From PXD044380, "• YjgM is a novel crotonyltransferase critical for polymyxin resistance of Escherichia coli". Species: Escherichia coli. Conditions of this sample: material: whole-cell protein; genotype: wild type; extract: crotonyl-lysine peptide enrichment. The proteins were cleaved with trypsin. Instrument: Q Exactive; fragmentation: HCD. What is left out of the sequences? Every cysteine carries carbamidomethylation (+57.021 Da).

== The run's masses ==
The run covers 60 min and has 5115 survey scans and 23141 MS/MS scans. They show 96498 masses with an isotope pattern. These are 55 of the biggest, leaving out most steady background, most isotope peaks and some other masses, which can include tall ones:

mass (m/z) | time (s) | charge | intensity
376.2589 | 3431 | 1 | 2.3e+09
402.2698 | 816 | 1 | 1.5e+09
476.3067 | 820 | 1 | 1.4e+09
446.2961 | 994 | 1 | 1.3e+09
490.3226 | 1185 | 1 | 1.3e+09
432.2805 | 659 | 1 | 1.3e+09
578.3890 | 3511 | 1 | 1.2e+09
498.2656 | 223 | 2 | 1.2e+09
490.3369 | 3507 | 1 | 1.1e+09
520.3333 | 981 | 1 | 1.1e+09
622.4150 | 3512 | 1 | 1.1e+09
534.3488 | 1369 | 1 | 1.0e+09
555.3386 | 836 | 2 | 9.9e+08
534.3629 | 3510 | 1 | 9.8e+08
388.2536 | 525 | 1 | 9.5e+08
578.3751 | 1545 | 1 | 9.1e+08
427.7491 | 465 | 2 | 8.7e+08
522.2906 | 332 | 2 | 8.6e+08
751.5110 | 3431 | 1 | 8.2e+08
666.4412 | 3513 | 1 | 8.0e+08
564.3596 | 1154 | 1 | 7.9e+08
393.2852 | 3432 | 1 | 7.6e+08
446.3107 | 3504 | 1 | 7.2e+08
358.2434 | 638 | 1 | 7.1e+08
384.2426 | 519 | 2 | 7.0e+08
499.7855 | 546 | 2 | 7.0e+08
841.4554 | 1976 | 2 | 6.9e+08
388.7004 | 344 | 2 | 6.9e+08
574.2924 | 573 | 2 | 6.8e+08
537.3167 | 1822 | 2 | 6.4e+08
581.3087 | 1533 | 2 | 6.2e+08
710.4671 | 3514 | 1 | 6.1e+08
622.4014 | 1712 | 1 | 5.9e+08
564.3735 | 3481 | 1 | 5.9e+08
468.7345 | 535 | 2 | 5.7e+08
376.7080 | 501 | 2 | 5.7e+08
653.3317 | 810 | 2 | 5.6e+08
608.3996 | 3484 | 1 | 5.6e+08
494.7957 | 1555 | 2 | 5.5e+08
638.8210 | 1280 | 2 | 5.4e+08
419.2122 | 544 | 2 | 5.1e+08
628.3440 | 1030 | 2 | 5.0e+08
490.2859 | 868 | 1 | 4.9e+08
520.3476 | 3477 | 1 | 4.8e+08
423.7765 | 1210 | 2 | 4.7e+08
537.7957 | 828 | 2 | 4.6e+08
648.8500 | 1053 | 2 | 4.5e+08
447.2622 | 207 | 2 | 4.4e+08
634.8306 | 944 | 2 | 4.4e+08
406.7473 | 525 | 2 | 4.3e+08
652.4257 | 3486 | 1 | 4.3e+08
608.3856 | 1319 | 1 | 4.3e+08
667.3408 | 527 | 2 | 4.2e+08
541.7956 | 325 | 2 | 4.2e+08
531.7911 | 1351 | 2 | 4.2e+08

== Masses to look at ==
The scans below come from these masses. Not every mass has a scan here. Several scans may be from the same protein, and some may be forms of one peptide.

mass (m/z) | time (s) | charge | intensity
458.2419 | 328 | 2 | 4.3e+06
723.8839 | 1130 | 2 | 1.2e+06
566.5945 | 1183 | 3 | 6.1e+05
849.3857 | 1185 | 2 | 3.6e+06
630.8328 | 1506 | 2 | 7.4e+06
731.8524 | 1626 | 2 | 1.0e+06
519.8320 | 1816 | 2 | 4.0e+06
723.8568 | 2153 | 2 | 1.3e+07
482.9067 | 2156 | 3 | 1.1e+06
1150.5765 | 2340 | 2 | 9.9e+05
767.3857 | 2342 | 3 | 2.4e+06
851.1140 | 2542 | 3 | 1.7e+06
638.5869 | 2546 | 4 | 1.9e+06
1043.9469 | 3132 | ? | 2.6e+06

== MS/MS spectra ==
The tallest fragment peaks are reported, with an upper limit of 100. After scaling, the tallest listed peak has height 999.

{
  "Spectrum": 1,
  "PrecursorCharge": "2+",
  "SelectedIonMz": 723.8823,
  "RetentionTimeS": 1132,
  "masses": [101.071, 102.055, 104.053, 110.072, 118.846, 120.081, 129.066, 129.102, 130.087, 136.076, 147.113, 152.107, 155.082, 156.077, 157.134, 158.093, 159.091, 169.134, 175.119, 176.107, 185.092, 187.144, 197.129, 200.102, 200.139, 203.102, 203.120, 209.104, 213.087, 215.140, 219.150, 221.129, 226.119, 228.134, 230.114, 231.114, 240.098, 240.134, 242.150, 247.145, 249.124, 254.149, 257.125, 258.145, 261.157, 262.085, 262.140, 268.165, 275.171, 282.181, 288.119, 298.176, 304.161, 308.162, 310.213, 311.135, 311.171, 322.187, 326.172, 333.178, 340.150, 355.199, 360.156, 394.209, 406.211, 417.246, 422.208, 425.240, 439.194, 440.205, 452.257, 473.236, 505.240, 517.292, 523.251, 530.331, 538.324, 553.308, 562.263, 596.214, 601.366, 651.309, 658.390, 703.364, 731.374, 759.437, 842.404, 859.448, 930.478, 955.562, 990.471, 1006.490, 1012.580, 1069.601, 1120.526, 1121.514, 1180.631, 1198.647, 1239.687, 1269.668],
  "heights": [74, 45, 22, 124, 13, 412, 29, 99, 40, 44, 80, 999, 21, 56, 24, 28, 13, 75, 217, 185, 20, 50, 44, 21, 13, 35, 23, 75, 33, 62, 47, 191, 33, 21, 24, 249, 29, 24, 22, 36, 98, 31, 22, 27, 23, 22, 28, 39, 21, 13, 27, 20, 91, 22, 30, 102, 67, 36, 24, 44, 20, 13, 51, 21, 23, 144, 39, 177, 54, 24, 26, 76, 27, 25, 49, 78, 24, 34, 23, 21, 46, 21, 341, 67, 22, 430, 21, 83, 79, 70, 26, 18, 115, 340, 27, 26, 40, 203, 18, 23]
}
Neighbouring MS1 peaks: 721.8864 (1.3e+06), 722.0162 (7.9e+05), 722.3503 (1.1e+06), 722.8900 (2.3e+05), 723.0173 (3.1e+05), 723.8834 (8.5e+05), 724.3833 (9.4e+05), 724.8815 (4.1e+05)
Fragment ions:
175.119  y1+ +R
304.161  y2+ +E
417.246  y3+ +I
530.331  y4+ +I
601.366  y5+ +A
658.390  y6+ +G
759.437  y7+ +T
955.562  y8+ +K(cr)
1012.580  y9+ +G
1069.601  y10+ +G
1198.647  y11+ +E
249.124  b2+ +FT
158.093  y1-NH3+
1180.631  y11-H2O+
231.114  b2-H2O+
360.156  b3-H2O+
221.129  a2+
101.071  int. GA-CO
129.066  int. GA
230.114  int. TGA
242.150  int. GAI
254.149  int. GK(cr)
288.119  int. TEG
298.176  int. K(cr)T
311.171  int. GGK(cr)
355.199  int. GK(cr)T
102.055  E immonium
120.081  F immonium
Proposed peptides:
- FTEGGK(cr)TGAIIER (almost certain)
Protein: UPF0225 protein YchJ (ychJ, Q8XDB3)

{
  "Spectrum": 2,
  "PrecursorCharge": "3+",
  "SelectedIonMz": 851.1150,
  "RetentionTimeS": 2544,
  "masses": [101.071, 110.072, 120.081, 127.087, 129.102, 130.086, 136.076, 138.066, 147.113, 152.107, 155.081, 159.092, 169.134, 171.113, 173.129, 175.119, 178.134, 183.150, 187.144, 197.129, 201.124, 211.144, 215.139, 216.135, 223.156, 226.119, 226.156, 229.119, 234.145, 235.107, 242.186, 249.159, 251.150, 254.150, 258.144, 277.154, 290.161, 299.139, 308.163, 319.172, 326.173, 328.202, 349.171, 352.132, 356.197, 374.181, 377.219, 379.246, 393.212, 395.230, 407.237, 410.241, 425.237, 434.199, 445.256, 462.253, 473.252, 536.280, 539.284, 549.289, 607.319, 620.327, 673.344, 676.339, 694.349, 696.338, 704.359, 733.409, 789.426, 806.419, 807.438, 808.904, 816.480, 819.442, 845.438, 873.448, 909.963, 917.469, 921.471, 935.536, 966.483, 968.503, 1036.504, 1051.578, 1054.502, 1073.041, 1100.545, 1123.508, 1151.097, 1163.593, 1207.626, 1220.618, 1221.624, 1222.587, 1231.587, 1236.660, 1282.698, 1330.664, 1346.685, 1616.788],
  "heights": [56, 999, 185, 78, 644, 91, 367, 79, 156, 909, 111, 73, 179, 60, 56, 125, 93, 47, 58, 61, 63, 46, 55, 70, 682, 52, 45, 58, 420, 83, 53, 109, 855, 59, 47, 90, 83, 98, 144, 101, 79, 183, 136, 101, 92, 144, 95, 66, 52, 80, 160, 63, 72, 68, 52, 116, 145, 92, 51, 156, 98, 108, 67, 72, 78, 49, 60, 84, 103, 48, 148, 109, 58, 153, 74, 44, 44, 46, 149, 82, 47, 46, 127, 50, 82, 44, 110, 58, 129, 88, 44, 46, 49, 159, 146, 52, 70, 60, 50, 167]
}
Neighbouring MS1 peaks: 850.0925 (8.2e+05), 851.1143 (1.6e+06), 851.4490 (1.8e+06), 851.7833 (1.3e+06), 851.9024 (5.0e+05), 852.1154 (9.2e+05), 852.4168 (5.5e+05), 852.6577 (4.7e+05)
Fragment ions:
147.113  y1+ +K
234.145  y2+ +S
349.171  y3+ +D
462.253  y4+ +L
549.289  y5+ +S
620.327  y6+ +A
733.409  y7+ +L
921.471  y9+ +GM
1036.504  y10+ +D
1222.587  y11+ +W
1616.788  y14+ +PTK(cr)
808.904  y14++
1073.041  y19++
1151.097  y21++ +GV
1207.626  y22++ +L
251.150  b2+ +HL
407.237  b4+ +GV
536.280  b5+ +E
607.319  b6+ +A
694.349  b7+ +S
807.438  b8+ +L
935.536  b9+ +K
909.963  b16++
129.102  y1-H2O+
130.086  y1-NH3+
216.135  y2-H2O+
290.161  b3-H2O+
676.339  b7-H2O+
789.426  b8-H2O+
223.156  a2+
379.246  a4+
845.438  precursor-NH3+++
171.113  int. LG
173.129  int. SL-CO
201.124  int. SL
226.156  int. KP
229.119  int. VE
242.186  int. LK
377.219  int. PTK(cr)-H2O
395.230  int. PTK(cr)
696.338  int. PTK(cr)WD
110.072  H immonium
159.092  W immonium
Proposed peptides:
- HLGVEASLKPTK(cr)WDGMLASLDSK (almost certain)
Protein: L-cystine-binding protein TcyJ (tcyJ, P0AEM9)

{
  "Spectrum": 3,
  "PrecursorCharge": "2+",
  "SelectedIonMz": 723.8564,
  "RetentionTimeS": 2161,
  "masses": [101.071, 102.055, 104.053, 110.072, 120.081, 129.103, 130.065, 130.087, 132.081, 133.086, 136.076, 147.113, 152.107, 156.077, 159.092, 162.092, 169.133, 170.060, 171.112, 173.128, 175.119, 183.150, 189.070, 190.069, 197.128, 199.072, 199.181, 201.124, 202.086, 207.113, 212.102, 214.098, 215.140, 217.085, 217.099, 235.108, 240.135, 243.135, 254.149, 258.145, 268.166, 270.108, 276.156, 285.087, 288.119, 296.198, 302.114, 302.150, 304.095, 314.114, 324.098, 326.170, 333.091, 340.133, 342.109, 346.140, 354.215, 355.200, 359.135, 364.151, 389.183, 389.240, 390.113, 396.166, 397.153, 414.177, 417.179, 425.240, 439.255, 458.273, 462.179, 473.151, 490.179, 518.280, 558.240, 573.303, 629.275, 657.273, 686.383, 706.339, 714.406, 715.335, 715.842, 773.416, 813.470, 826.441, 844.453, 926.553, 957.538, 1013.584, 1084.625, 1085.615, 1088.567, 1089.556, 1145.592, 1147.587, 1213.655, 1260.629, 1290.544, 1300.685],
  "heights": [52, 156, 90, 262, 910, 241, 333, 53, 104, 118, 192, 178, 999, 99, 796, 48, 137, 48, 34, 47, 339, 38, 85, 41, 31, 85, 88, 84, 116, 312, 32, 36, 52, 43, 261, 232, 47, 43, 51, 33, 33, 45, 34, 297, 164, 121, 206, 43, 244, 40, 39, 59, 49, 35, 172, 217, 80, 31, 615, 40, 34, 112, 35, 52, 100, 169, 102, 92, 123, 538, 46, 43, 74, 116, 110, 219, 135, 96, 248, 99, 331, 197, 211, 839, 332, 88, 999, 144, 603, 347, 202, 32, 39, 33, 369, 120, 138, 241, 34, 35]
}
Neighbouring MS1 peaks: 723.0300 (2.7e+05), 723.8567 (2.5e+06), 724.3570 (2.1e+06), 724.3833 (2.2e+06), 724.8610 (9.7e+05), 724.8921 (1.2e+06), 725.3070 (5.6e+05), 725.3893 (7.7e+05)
Fragment ions:
175.119  y1+ +R
458.273  y3+ +SK(cr)
573.303  y4+ +D
686.383  y5+ +L
773.416  y6+ +S
844.453  y7+ +A
957.538  y8+ +L
1145.592  y10+ +GM
1260.629  y11+ +D
302.114  b2+ +WD
359.135  b3+ +G
490.179  b4+ +M
354.215  y2-NH3+
826.441  y7-H2O+
462.179  a4+
304.095  int. DGM
417.179  int. DGML
104.053  M immonium
159.092  W immonium
Proposed peptides:
- WDGMLASLDSK(cr)R (almost certain)
Protein: L-cystine-binding protein TcyJ (tcyJ, P0AEM9)

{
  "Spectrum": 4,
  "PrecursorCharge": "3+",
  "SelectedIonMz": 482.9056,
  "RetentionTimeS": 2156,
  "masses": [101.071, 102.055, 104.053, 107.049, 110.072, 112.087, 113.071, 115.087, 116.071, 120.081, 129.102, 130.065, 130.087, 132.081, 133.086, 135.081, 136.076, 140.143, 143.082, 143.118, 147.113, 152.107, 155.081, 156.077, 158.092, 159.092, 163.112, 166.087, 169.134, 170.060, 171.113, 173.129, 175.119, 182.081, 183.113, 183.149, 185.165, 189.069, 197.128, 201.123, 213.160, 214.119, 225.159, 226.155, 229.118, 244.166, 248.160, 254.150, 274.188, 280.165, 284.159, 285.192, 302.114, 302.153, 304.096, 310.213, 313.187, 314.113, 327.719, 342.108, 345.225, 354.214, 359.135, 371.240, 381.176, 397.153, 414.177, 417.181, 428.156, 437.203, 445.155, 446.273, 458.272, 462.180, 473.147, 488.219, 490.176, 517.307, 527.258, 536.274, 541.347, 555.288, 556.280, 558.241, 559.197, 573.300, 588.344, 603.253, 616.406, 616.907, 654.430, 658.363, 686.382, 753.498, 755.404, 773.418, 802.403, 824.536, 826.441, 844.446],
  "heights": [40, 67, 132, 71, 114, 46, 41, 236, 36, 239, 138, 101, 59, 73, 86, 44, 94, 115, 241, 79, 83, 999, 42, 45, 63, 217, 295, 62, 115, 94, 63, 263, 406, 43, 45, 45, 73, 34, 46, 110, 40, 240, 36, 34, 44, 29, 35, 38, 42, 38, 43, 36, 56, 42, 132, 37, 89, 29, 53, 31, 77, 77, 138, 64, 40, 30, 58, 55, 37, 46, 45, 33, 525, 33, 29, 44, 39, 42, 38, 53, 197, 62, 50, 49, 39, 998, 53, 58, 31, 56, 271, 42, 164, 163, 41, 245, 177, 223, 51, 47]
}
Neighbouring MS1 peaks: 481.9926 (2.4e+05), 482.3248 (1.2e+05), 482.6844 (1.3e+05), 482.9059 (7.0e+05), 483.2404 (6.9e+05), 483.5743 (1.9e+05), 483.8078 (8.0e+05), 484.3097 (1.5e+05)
The same neutral mass as scan 3, at another charge and at about the same time. Shared peaks include scan 3's b3+, b4+, y1+, y3+, y4+, y5+, y6+ and y7+.
Fragment ions:
175.119  y1+ +R
371.240  y2+ +K(cr)
458.272  y3+ +S
573.300  y4+ +D
686.382  y5+ +L
773.418  y6+ +S
844.446  y7+ +A
302.114  b2+ +WD
359.135  b3+ +G
490.176  b4+ +M
158.092  y1-NH3+
354.214  y2-NH3+
555.288  y4-H2O+
755.404  y6-H2O+
826.441  y7-H2O+
536.274  y9-NH3++
462.180  a4+
302.153  int. GML
304.096  int. DGM
417.181  int. DGML
104.053  M immonium
112.087  R-NH3 immonium
159.092  W immonium
Proposed peptides:
- WDGMLASLDSK(cr)R (almost certain)
Protein: L-cystine-binding protein TcyJ (tcyJ, P0AEM9)

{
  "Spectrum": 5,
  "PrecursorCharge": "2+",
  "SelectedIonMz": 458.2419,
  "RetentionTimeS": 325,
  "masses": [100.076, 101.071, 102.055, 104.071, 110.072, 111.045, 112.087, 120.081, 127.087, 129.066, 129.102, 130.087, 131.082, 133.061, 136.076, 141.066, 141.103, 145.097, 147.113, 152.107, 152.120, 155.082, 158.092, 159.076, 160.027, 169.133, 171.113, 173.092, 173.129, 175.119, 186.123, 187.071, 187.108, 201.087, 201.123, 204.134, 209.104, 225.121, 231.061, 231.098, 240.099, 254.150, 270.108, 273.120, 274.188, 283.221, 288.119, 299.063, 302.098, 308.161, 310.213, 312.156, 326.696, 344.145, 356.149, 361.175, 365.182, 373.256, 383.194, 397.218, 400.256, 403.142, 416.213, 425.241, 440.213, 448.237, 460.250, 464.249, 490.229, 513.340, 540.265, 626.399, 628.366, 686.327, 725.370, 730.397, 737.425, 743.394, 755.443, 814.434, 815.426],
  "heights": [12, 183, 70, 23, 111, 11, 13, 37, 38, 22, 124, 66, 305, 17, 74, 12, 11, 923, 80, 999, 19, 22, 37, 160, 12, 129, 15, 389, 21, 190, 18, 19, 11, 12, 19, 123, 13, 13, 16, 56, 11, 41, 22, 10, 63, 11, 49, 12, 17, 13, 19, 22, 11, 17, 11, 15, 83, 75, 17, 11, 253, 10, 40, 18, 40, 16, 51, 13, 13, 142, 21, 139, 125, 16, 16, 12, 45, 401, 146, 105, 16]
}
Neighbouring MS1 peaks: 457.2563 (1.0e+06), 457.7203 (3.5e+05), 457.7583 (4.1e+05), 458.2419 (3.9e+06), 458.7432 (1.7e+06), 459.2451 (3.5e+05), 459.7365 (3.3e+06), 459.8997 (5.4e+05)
Fragment ions:
147.113  y1+ +K
204.134  y2+ +G
400.256  y3+ +K(cr)
513.340  y4+ +L
628.366  y5+ +D
743.394  y6+ +D
814.434  y7+ +A
173.092  b2+ +TA
288.119  b3+ +D
403.142  b4+ +D
129.102  y1-H2O+
130.087  y1-NH3+
186.123  y2-H2O+
187.108  y2-NH3+
155.082  b2-H2O+
270.108  b3-H2O+
145.097  a2+
159.076  int. AD-CO
187.071  int. AD
231.061  int. DD
254.150  int. K(cr)G
302.098  int. ADD
310.213  int. LK(cr)
344.145  int. DDL
425.241  int. DLK(cr)
540.265  int. DDLK(cr)
Proposed peptides:
- TADDLK(cr)GK (almost certain)
Protein: L-cystine-binding protein TcyJ (tcyJ, P0AEM9)

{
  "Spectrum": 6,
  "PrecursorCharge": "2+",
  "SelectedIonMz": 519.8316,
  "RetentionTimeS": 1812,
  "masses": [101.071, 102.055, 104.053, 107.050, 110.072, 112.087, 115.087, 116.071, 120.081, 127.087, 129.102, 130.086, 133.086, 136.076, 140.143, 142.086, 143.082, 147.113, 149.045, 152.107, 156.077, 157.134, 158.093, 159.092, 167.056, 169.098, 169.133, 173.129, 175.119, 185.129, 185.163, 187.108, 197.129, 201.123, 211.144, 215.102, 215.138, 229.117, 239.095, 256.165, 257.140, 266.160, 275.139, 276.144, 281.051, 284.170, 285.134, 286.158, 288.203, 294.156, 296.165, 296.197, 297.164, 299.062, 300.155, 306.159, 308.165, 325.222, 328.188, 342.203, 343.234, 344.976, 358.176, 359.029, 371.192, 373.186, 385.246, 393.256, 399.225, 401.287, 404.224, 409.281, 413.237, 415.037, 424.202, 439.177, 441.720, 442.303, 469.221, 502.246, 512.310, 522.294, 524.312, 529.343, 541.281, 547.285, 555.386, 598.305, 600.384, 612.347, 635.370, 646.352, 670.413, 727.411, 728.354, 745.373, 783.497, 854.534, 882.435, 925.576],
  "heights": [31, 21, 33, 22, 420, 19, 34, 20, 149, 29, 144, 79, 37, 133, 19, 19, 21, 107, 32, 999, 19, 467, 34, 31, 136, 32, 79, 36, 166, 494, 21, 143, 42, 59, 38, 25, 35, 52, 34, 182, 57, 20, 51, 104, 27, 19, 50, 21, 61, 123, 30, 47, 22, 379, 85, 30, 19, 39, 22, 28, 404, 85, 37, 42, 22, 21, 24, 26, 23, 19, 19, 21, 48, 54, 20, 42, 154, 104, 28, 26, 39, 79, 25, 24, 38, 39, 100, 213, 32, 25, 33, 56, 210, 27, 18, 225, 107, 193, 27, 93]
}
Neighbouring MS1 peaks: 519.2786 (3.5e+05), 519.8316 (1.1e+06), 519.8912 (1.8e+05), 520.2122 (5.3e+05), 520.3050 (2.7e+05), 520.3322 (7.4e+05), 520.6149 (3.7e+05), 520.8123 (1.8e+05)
Fragment ions:
147.113  y1+ +K
343.234  y2+ +K(cr)
442.303  y3+ +V
555.386  y4+ +L
670.413  y5+ +D
783.497  y6+ +L
854.534  y7+ +A
925.576  y8+ +A
185.129  b2+ +LA
256.165  b3+ +A
129.102  y1-H2O+
130.086  y1-NH3+
325.222  y2-H2O+
157.134  a2+
300.155  int. ALD
328.188  int. DLV
342.203  int. LDL
371.192  int. AALD
409.281  int. LVK(cr)
413.237  int. ALDL
Proposed peptides:
- LAALDLVK(cr)K (almost certain)
Protein: L-cystine-binding protein TcyJ (tcyJ, P0AEM9)

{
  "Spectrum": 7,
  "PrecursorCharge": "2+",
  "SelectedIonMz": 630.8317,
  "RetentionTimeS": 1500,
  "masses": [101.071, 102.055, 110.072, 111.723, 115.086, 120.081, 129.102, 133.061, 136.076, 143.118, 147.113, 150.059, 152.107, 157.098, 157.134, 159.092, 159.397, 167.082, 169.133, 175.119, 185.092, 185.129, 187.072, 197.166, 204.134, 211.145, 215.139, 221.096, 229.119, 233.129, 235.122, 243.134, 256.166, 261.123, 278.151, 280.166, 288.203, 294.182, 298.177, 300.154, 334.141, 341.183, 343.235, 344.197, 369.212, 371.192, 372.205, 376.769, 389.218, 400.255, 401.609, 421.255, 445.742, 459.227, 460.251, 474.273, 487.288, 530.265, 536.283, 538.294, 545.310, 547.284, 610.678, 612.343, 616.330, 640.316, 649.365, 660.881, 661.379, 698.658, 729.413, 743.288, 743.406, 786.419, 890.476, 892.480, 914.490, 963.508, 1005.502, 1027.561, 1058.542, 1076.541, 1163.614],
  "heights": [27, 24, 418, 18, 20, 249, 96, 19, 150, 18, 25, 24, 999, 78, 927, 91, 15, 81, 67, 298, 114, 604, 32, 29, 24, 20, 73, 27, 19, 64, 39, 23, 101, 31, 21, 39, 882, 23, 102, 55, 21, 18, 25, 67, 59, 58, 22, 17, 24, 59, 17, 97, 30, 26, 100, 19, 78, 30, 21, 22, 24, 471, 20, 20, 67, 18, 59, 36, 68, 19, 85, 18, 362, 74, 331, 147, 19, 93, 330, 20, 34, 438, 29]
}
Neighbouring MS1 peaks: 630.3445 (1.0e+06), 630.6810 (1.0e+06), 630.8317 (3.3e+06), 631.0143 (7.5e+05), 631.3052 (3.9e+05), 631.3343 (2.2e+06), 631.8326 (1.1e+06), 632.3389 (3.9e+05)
Fragment ions:
175.119  y1+ +R
288.203  y2+ +I
460.251  y4+ +GD
547.284  y5+ +S
743.406  y6+ +K(cr)
372.205  y6++
890.476  y7+ +F
445.742  y7++
1005.502  y8+ +D
1076.541  y9+ +A
185.129  b2+ +AL
256.166  b3+ +A
371.192  b4+ +D
157.134  a2+
187.072  int. AD
229.119  int. DI
300.154  int. LAD
334.141  int. ADF
341.183  int. K(cr)SG
344.197  int. FK(cr)
459.227  int. DFK(cr)
530.265  int. ADFK(cr)
120.081  F immonium
Proposed peptides:
- ALADFK(cr)SGDIR (almost certain)
Protein: ATP-dependent RNA helicase RhlE (rhlE, P25888)

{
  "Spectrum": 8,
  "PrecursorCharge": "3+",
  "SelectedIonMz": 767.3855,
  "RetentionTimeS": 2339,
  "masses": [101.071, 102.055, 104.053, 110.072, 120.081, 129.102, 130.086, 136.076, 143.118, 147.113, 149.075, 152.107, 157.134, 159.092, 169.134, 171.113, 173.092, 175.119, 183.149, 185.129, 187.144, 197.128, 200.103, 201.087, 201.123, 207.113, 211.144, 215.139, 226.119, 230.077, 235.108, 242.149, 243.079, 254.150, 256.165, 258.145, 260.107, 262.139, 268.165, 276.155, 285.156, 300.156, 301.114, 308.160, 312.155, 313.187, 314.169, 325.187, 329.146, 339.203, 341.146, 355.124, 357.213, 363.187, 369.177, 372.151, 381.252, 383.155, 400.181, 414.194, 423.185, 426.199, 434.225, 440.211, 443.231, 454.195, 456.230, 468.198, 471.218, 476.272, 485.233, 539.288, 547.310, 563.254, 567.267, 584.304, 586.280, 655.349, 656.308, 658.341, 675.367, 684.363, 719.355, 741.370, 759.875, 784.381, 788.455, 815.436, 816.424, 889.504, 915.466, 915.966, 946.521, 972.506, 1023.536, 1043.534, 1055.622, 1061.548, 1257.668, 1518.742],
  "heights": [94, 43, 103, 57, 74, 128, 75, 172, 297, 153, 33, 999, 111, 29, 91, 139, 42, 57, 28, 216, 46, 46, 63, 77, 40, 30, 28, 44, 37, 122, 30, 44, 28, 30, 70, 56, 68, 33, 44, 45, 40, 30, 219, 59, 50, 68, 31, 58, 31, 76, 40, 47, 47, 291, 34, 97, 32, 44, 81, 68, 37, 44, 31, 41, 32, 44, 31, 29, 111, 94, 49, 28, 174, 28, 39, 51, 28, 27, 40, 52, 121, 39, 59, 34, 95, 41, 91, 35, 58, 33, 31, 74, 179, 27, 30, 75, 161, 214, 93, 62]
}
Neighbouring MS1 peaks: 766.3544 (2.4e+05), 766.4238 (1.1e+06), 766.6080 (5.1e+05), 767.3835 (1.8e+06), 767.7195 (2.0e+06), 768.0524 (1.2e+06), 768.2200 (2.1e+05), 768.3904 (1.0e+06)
Fragment ions:
147.113  y1+ +K
276.155  y2+ +E
363.187  y3+ +S
476.272  y4+ +L
547.310  y5+ +A
675.367  y6+ +Q
788.455  y7+ +L
889.504  y8+ +T
946.521  y9+ +G
1061.548  y10+ +D
1257.668  y11+ +K(cr)
915.466  y16++
171.113  b2+ +AV
285.156  b3+ +N
400.181  b4+ +D
471.218  b5+ +A
584.304  b6+ +I
784.381  b8+ +AE
129.102  y1-H2O+
130.086  y1-NH3+
258.145  y2-H2O+
173.092  y3-H2O++
658.341  y6-NH3+
1043.534  y10-H2O+
684.363  y12-H2O++
383.155  b4-NH3+
454.195  b5-NH3+
143.118  a2+
256.165  int. AIA
300.156  int. DAI
301.114  int. NDA
313.187  int. LQA
314.169  int. IAE
329.146  int. VND
369.177  int. K(cr)DG
440.211  int. QK(cr)D
456.230  int. MQK(cr)
101.071  Q immonium
102.055  E immonium
104.053  M immonium
Proposed peptides:
- AVNDAIAEMQK(cr)DGTLQALSEK (almost certain)
Protein: L-cystine-binding protein TcyJ (tcyJ, P0AEM9)

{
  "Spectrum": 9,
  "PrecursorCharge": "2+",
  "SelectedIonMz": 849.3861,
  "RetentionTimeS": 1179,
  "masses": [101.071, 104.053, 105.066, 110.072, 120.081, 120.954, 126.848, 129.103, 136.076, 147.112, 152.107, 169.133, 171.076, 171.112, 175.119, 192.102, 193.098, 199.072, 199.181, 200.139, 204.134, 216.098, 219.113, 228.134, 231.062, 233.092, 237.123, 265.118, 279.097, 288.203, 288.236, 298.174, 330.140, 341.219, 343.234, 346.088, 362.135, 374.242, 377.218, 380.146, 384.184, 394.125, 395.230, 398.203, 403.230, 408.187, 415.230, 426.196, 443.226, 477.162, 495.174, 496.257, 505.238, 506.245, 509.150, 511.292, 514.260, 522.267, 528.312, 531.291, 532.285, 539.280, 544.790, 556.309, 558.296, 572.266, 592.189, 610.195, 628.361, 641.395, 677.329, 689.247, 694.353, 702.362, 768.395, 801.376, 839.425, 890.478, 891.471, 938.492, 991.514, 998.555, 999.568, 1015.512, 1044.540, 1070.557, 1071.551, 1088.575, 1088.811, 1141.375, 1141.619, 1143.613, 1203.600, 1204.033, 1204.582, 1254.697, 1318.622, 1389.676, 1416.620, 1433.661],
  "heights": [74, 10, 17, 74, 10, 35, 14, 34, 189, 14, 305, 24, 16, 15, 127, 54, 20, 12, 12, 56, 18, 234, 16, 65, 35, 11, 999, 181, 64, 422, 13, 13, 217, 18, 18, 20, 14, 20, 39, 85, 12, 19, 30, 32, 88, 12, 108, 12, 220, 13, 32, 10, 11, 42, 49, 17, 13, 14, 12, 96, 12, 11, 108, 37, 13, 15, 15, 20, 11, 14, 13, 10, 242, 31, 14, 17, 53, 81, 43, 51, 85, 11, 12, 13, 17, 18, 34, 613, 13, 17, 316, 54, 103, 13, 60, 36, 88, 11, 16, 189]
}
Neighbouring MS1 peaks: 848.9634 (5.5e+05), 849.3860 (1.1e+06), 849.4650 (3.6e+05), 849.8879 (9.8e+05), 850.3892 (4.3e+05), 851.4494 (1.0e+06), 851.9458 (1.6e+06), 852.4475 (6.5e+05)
Fragment ions:
175.119  y1+ +R
288.203  y2+ +L
403.230  y3+ +D
531.291  y4+ +Q
694.353  y5+ +Y
890.478  y6+ +K(cr)
991.514  y7+ +T
496.257  y7++
1088.575  y8+ +P
544.790  y8++
1203.600  y9+ +D
1318.622  y10+ +D
1433.661  y11+ +D
265.118  b2+ +TY
380.146  b3+ +D
495.174  b4+ +D
610.195  b5+ +D
514.260  y4-NH3+
677.329  y5-NH3+
1070.557  y8-H2O+
1071.551  y8-NH3+
1416.620  y11-NH3+
362.135  b3-H2O+
477.162  b4-H2O+
592.189  b5-H2O+
689.247  b6-H2O+
237.123  a2+
231.062  int. DD
279.097  int. YD
298.174  int. TK(cr)
346.088  int. DDD
377.218  int. PTK(cr)-H2O
394.125  int. YDD
395.230  int. PTK(cr)
509.150  int. YDDD
558.296  int. PTK(cr)Y
801.376  int. PTK(cr)YQD
101.071  Q immonium
136.076  Y immonium
Proposed peptides:
- TYDDDPTK(cr)YQDLR (almost certain)
Protein: L-cystine-binding protein TcyJ (tcyJ, P0AEM9)

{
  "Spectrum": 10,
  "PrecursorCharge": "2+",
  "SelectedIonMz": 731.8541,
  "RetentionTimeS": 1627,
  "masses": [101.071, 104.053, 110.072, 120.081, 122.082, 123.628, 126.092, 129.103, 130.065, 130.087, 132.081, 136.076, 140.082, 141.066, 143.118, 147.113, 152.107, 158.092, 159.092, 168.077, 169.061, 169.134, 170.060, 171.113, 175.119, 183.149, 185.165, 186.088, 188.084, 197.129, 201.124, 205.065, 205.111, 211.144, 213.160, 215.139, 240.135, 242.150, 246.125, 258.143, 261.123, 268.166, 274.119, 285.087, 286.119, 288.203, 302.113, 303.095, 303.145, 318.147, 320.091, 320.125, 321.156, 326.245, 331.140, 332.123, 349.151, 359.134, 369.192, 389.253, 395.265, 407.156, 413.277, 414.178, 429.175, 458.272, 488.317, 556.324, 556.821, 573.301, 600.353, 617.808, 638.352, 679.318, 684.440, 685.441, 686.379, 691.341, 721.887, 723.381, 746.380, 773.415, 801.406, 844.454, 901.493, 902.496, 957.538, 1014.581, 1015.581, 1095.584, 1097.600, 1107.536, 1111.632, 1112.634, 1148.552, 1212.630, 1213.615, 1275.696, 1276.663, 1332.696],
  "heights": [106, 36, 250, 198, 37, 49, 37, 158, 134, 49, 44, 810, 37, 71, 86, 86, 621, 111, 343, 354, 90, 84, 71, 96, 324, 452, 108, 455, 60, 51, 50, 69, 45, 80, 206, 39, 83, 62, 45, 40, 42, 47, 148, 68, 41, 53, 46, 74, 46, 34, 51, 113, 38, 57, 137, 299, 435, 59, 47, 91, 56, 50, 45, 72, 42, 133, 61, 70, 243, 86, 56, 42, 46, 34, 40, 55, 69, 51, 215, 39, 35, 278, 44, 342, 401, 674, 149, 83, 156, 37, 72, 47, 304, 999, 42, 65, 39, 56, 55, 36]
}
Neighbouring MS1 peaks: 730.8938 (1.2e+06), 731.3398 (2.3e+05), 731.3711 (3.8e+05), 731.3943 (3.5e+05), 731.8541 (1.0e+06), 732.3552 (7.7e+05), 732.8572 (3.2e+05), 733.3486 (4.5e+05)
Relative to scan 3, the neutral mass is about 16.00 Da heavier. Shared peaks include that scan's b3+, y1+, y3+, y4+, y5+, y6+, y7+ and y8+.
Fragment ions:
175.119  y1+ +R
458.272  y3+ +SK(cr)
573.301  y4+ +D
686.379  y5+ +L
773.415  y6+ +S
844.454  y7+ +A
957.538  y8+ +L
302.113  b2+ +WD
359.134  b3+ +G
158.092  y1-NH3+
1097.600  y10-CH4SO+
1212.630  y11-CH4SO+
274.119  a2+
331.140  a3+
104.053  M immonium
159.092  W immonium
Proposed peptides:
- WDGM(ox)LASLDSK(cr)R (almost certain)
Protein: L-cystine-binding protein TcyJ (tcyJ, P0AEM9)

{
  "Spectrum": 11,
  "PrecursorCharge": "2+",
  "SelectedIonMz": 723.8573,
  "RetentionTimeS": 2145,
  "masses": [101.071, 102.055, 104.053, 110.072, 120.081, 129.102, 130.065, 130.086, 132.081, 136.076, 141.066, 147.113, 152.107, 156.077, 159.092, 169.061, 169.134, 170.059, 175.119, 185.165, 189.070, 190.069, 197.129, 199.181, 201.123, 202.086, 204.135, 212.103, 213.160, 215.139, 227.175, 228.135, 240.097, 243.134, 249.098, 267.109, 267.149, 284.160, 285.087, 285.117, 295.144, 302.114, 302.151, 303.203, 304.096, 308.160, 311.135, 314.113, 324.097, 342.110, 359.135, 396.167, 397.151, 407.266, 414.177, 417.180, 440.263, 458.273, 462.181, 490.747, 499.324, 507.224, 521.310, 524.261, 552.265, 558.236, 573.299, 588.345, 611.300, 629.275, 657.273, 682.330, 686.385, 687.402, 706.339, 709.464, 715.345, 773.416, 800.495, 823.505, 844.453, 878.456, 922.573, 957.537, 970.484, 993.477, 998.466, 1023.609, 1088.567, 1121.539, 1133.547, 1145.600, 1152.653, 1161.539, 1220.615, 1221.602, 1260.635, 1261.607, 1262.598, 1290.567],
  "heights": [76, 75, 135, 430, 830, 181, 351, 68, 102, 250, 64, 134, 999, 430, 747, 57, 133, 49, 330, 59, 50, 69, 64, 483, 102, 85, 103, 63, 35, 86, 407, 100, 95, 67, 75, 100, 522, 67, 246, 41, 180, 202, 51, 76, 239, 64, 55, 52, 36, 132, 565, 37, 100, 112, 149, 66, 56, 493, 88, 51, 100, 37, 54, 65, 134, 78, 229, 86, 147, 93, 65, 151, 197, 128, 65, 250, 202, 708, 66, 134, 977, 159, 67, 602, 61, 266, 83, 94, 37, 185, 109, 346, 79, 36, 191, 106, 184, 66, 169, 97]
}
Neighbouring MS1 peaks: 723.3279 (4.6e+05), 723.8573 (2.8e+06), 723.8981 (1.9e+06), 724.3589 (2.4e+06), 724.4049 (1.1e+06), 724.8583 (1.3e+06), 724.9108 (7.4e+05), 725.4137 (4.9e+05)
The same precursor as scan 3 and at about the same time. Shared peaks include scan 3's y3+, y4+, y5+, y6+, y7+, y8+, y10+ and y11+.
Fragment ions:
175.119  y1+ +R
458.273  y3+ +SK(cr)
573.299  y4+ +D
686.385  y5+ +L
773.416  y6+ +S
844.453  y7+ +A
957.537  y8+ +L
1145.600  y10+ +GM
1260.635  y11+ +D
302.114  b2+ +WD
359.135  b3+ +G
440.263  y3-H2O+
715.345  precursor-NH3++
304.096  int. DGM
417.180  int. DGML
104.053  M immonium
159.092  W immonium
Proposed peptides:
- WDGMLASLDSK(cr)R (almost certain)
Protein: L-cystine-binding protein TcyJ (tcyJ, P0AEM9)

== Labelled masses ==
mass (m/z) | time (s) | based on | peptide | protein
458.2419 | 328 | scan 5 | TADDLK(cr)GK | tcyJ
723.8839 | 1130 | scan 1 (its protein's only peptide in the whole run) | FTEGGK(cr)TGAIIER | ychJ (rests on one peptide)
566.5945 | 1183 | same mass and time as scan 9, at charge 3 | TYDDDPTK(cr)YQDLR | tcyJ
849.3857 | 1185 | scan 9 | TYDDDPTK(cr)YQDLR | tcyJ
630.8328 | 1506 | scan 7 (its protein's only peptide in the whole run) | ALADFK(cr)SGDIR | rhlE (rests on one peptide)
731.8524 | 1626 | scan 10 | WDGM(ox)LASLDSK(cr)R | tcyJ
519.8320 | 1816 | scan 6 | LAALDLVK(cr)K | tcyJ
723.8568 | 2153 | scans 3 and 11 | WDGMLASLDSK(cr)R | tcyJ
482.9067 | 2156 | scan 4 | WDGMLASLDSK(cr)R | tcyJ
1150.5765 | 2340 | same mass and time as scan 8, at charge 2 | AVNDAIAEMQK(cr)DGTLQALSEK | tcyJ
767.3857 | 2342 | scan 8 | AVNDAIAEMQK(cr)DGTLQALSEK | tcyJ
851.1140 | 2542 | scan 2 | HLGVEASLKPTK(cr)WDGMLASLDSK | tcyJ
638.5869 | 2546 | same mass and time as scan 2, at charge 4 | HLGVEASLKPTK(cr)WDGMLASLDSK | tcyJ
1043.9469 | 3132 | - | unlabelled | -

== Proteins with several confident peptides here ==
- Scans 2, 3, 4, 5, 6, 8, 9, 10 and 11: 6 peptides of L-cystine-binding protein TcyJ (tcyJ, P0AEM9). These scans cover residues 77-100, 143-150, 175-187, 199-207 and 238-258 of its 266 residues.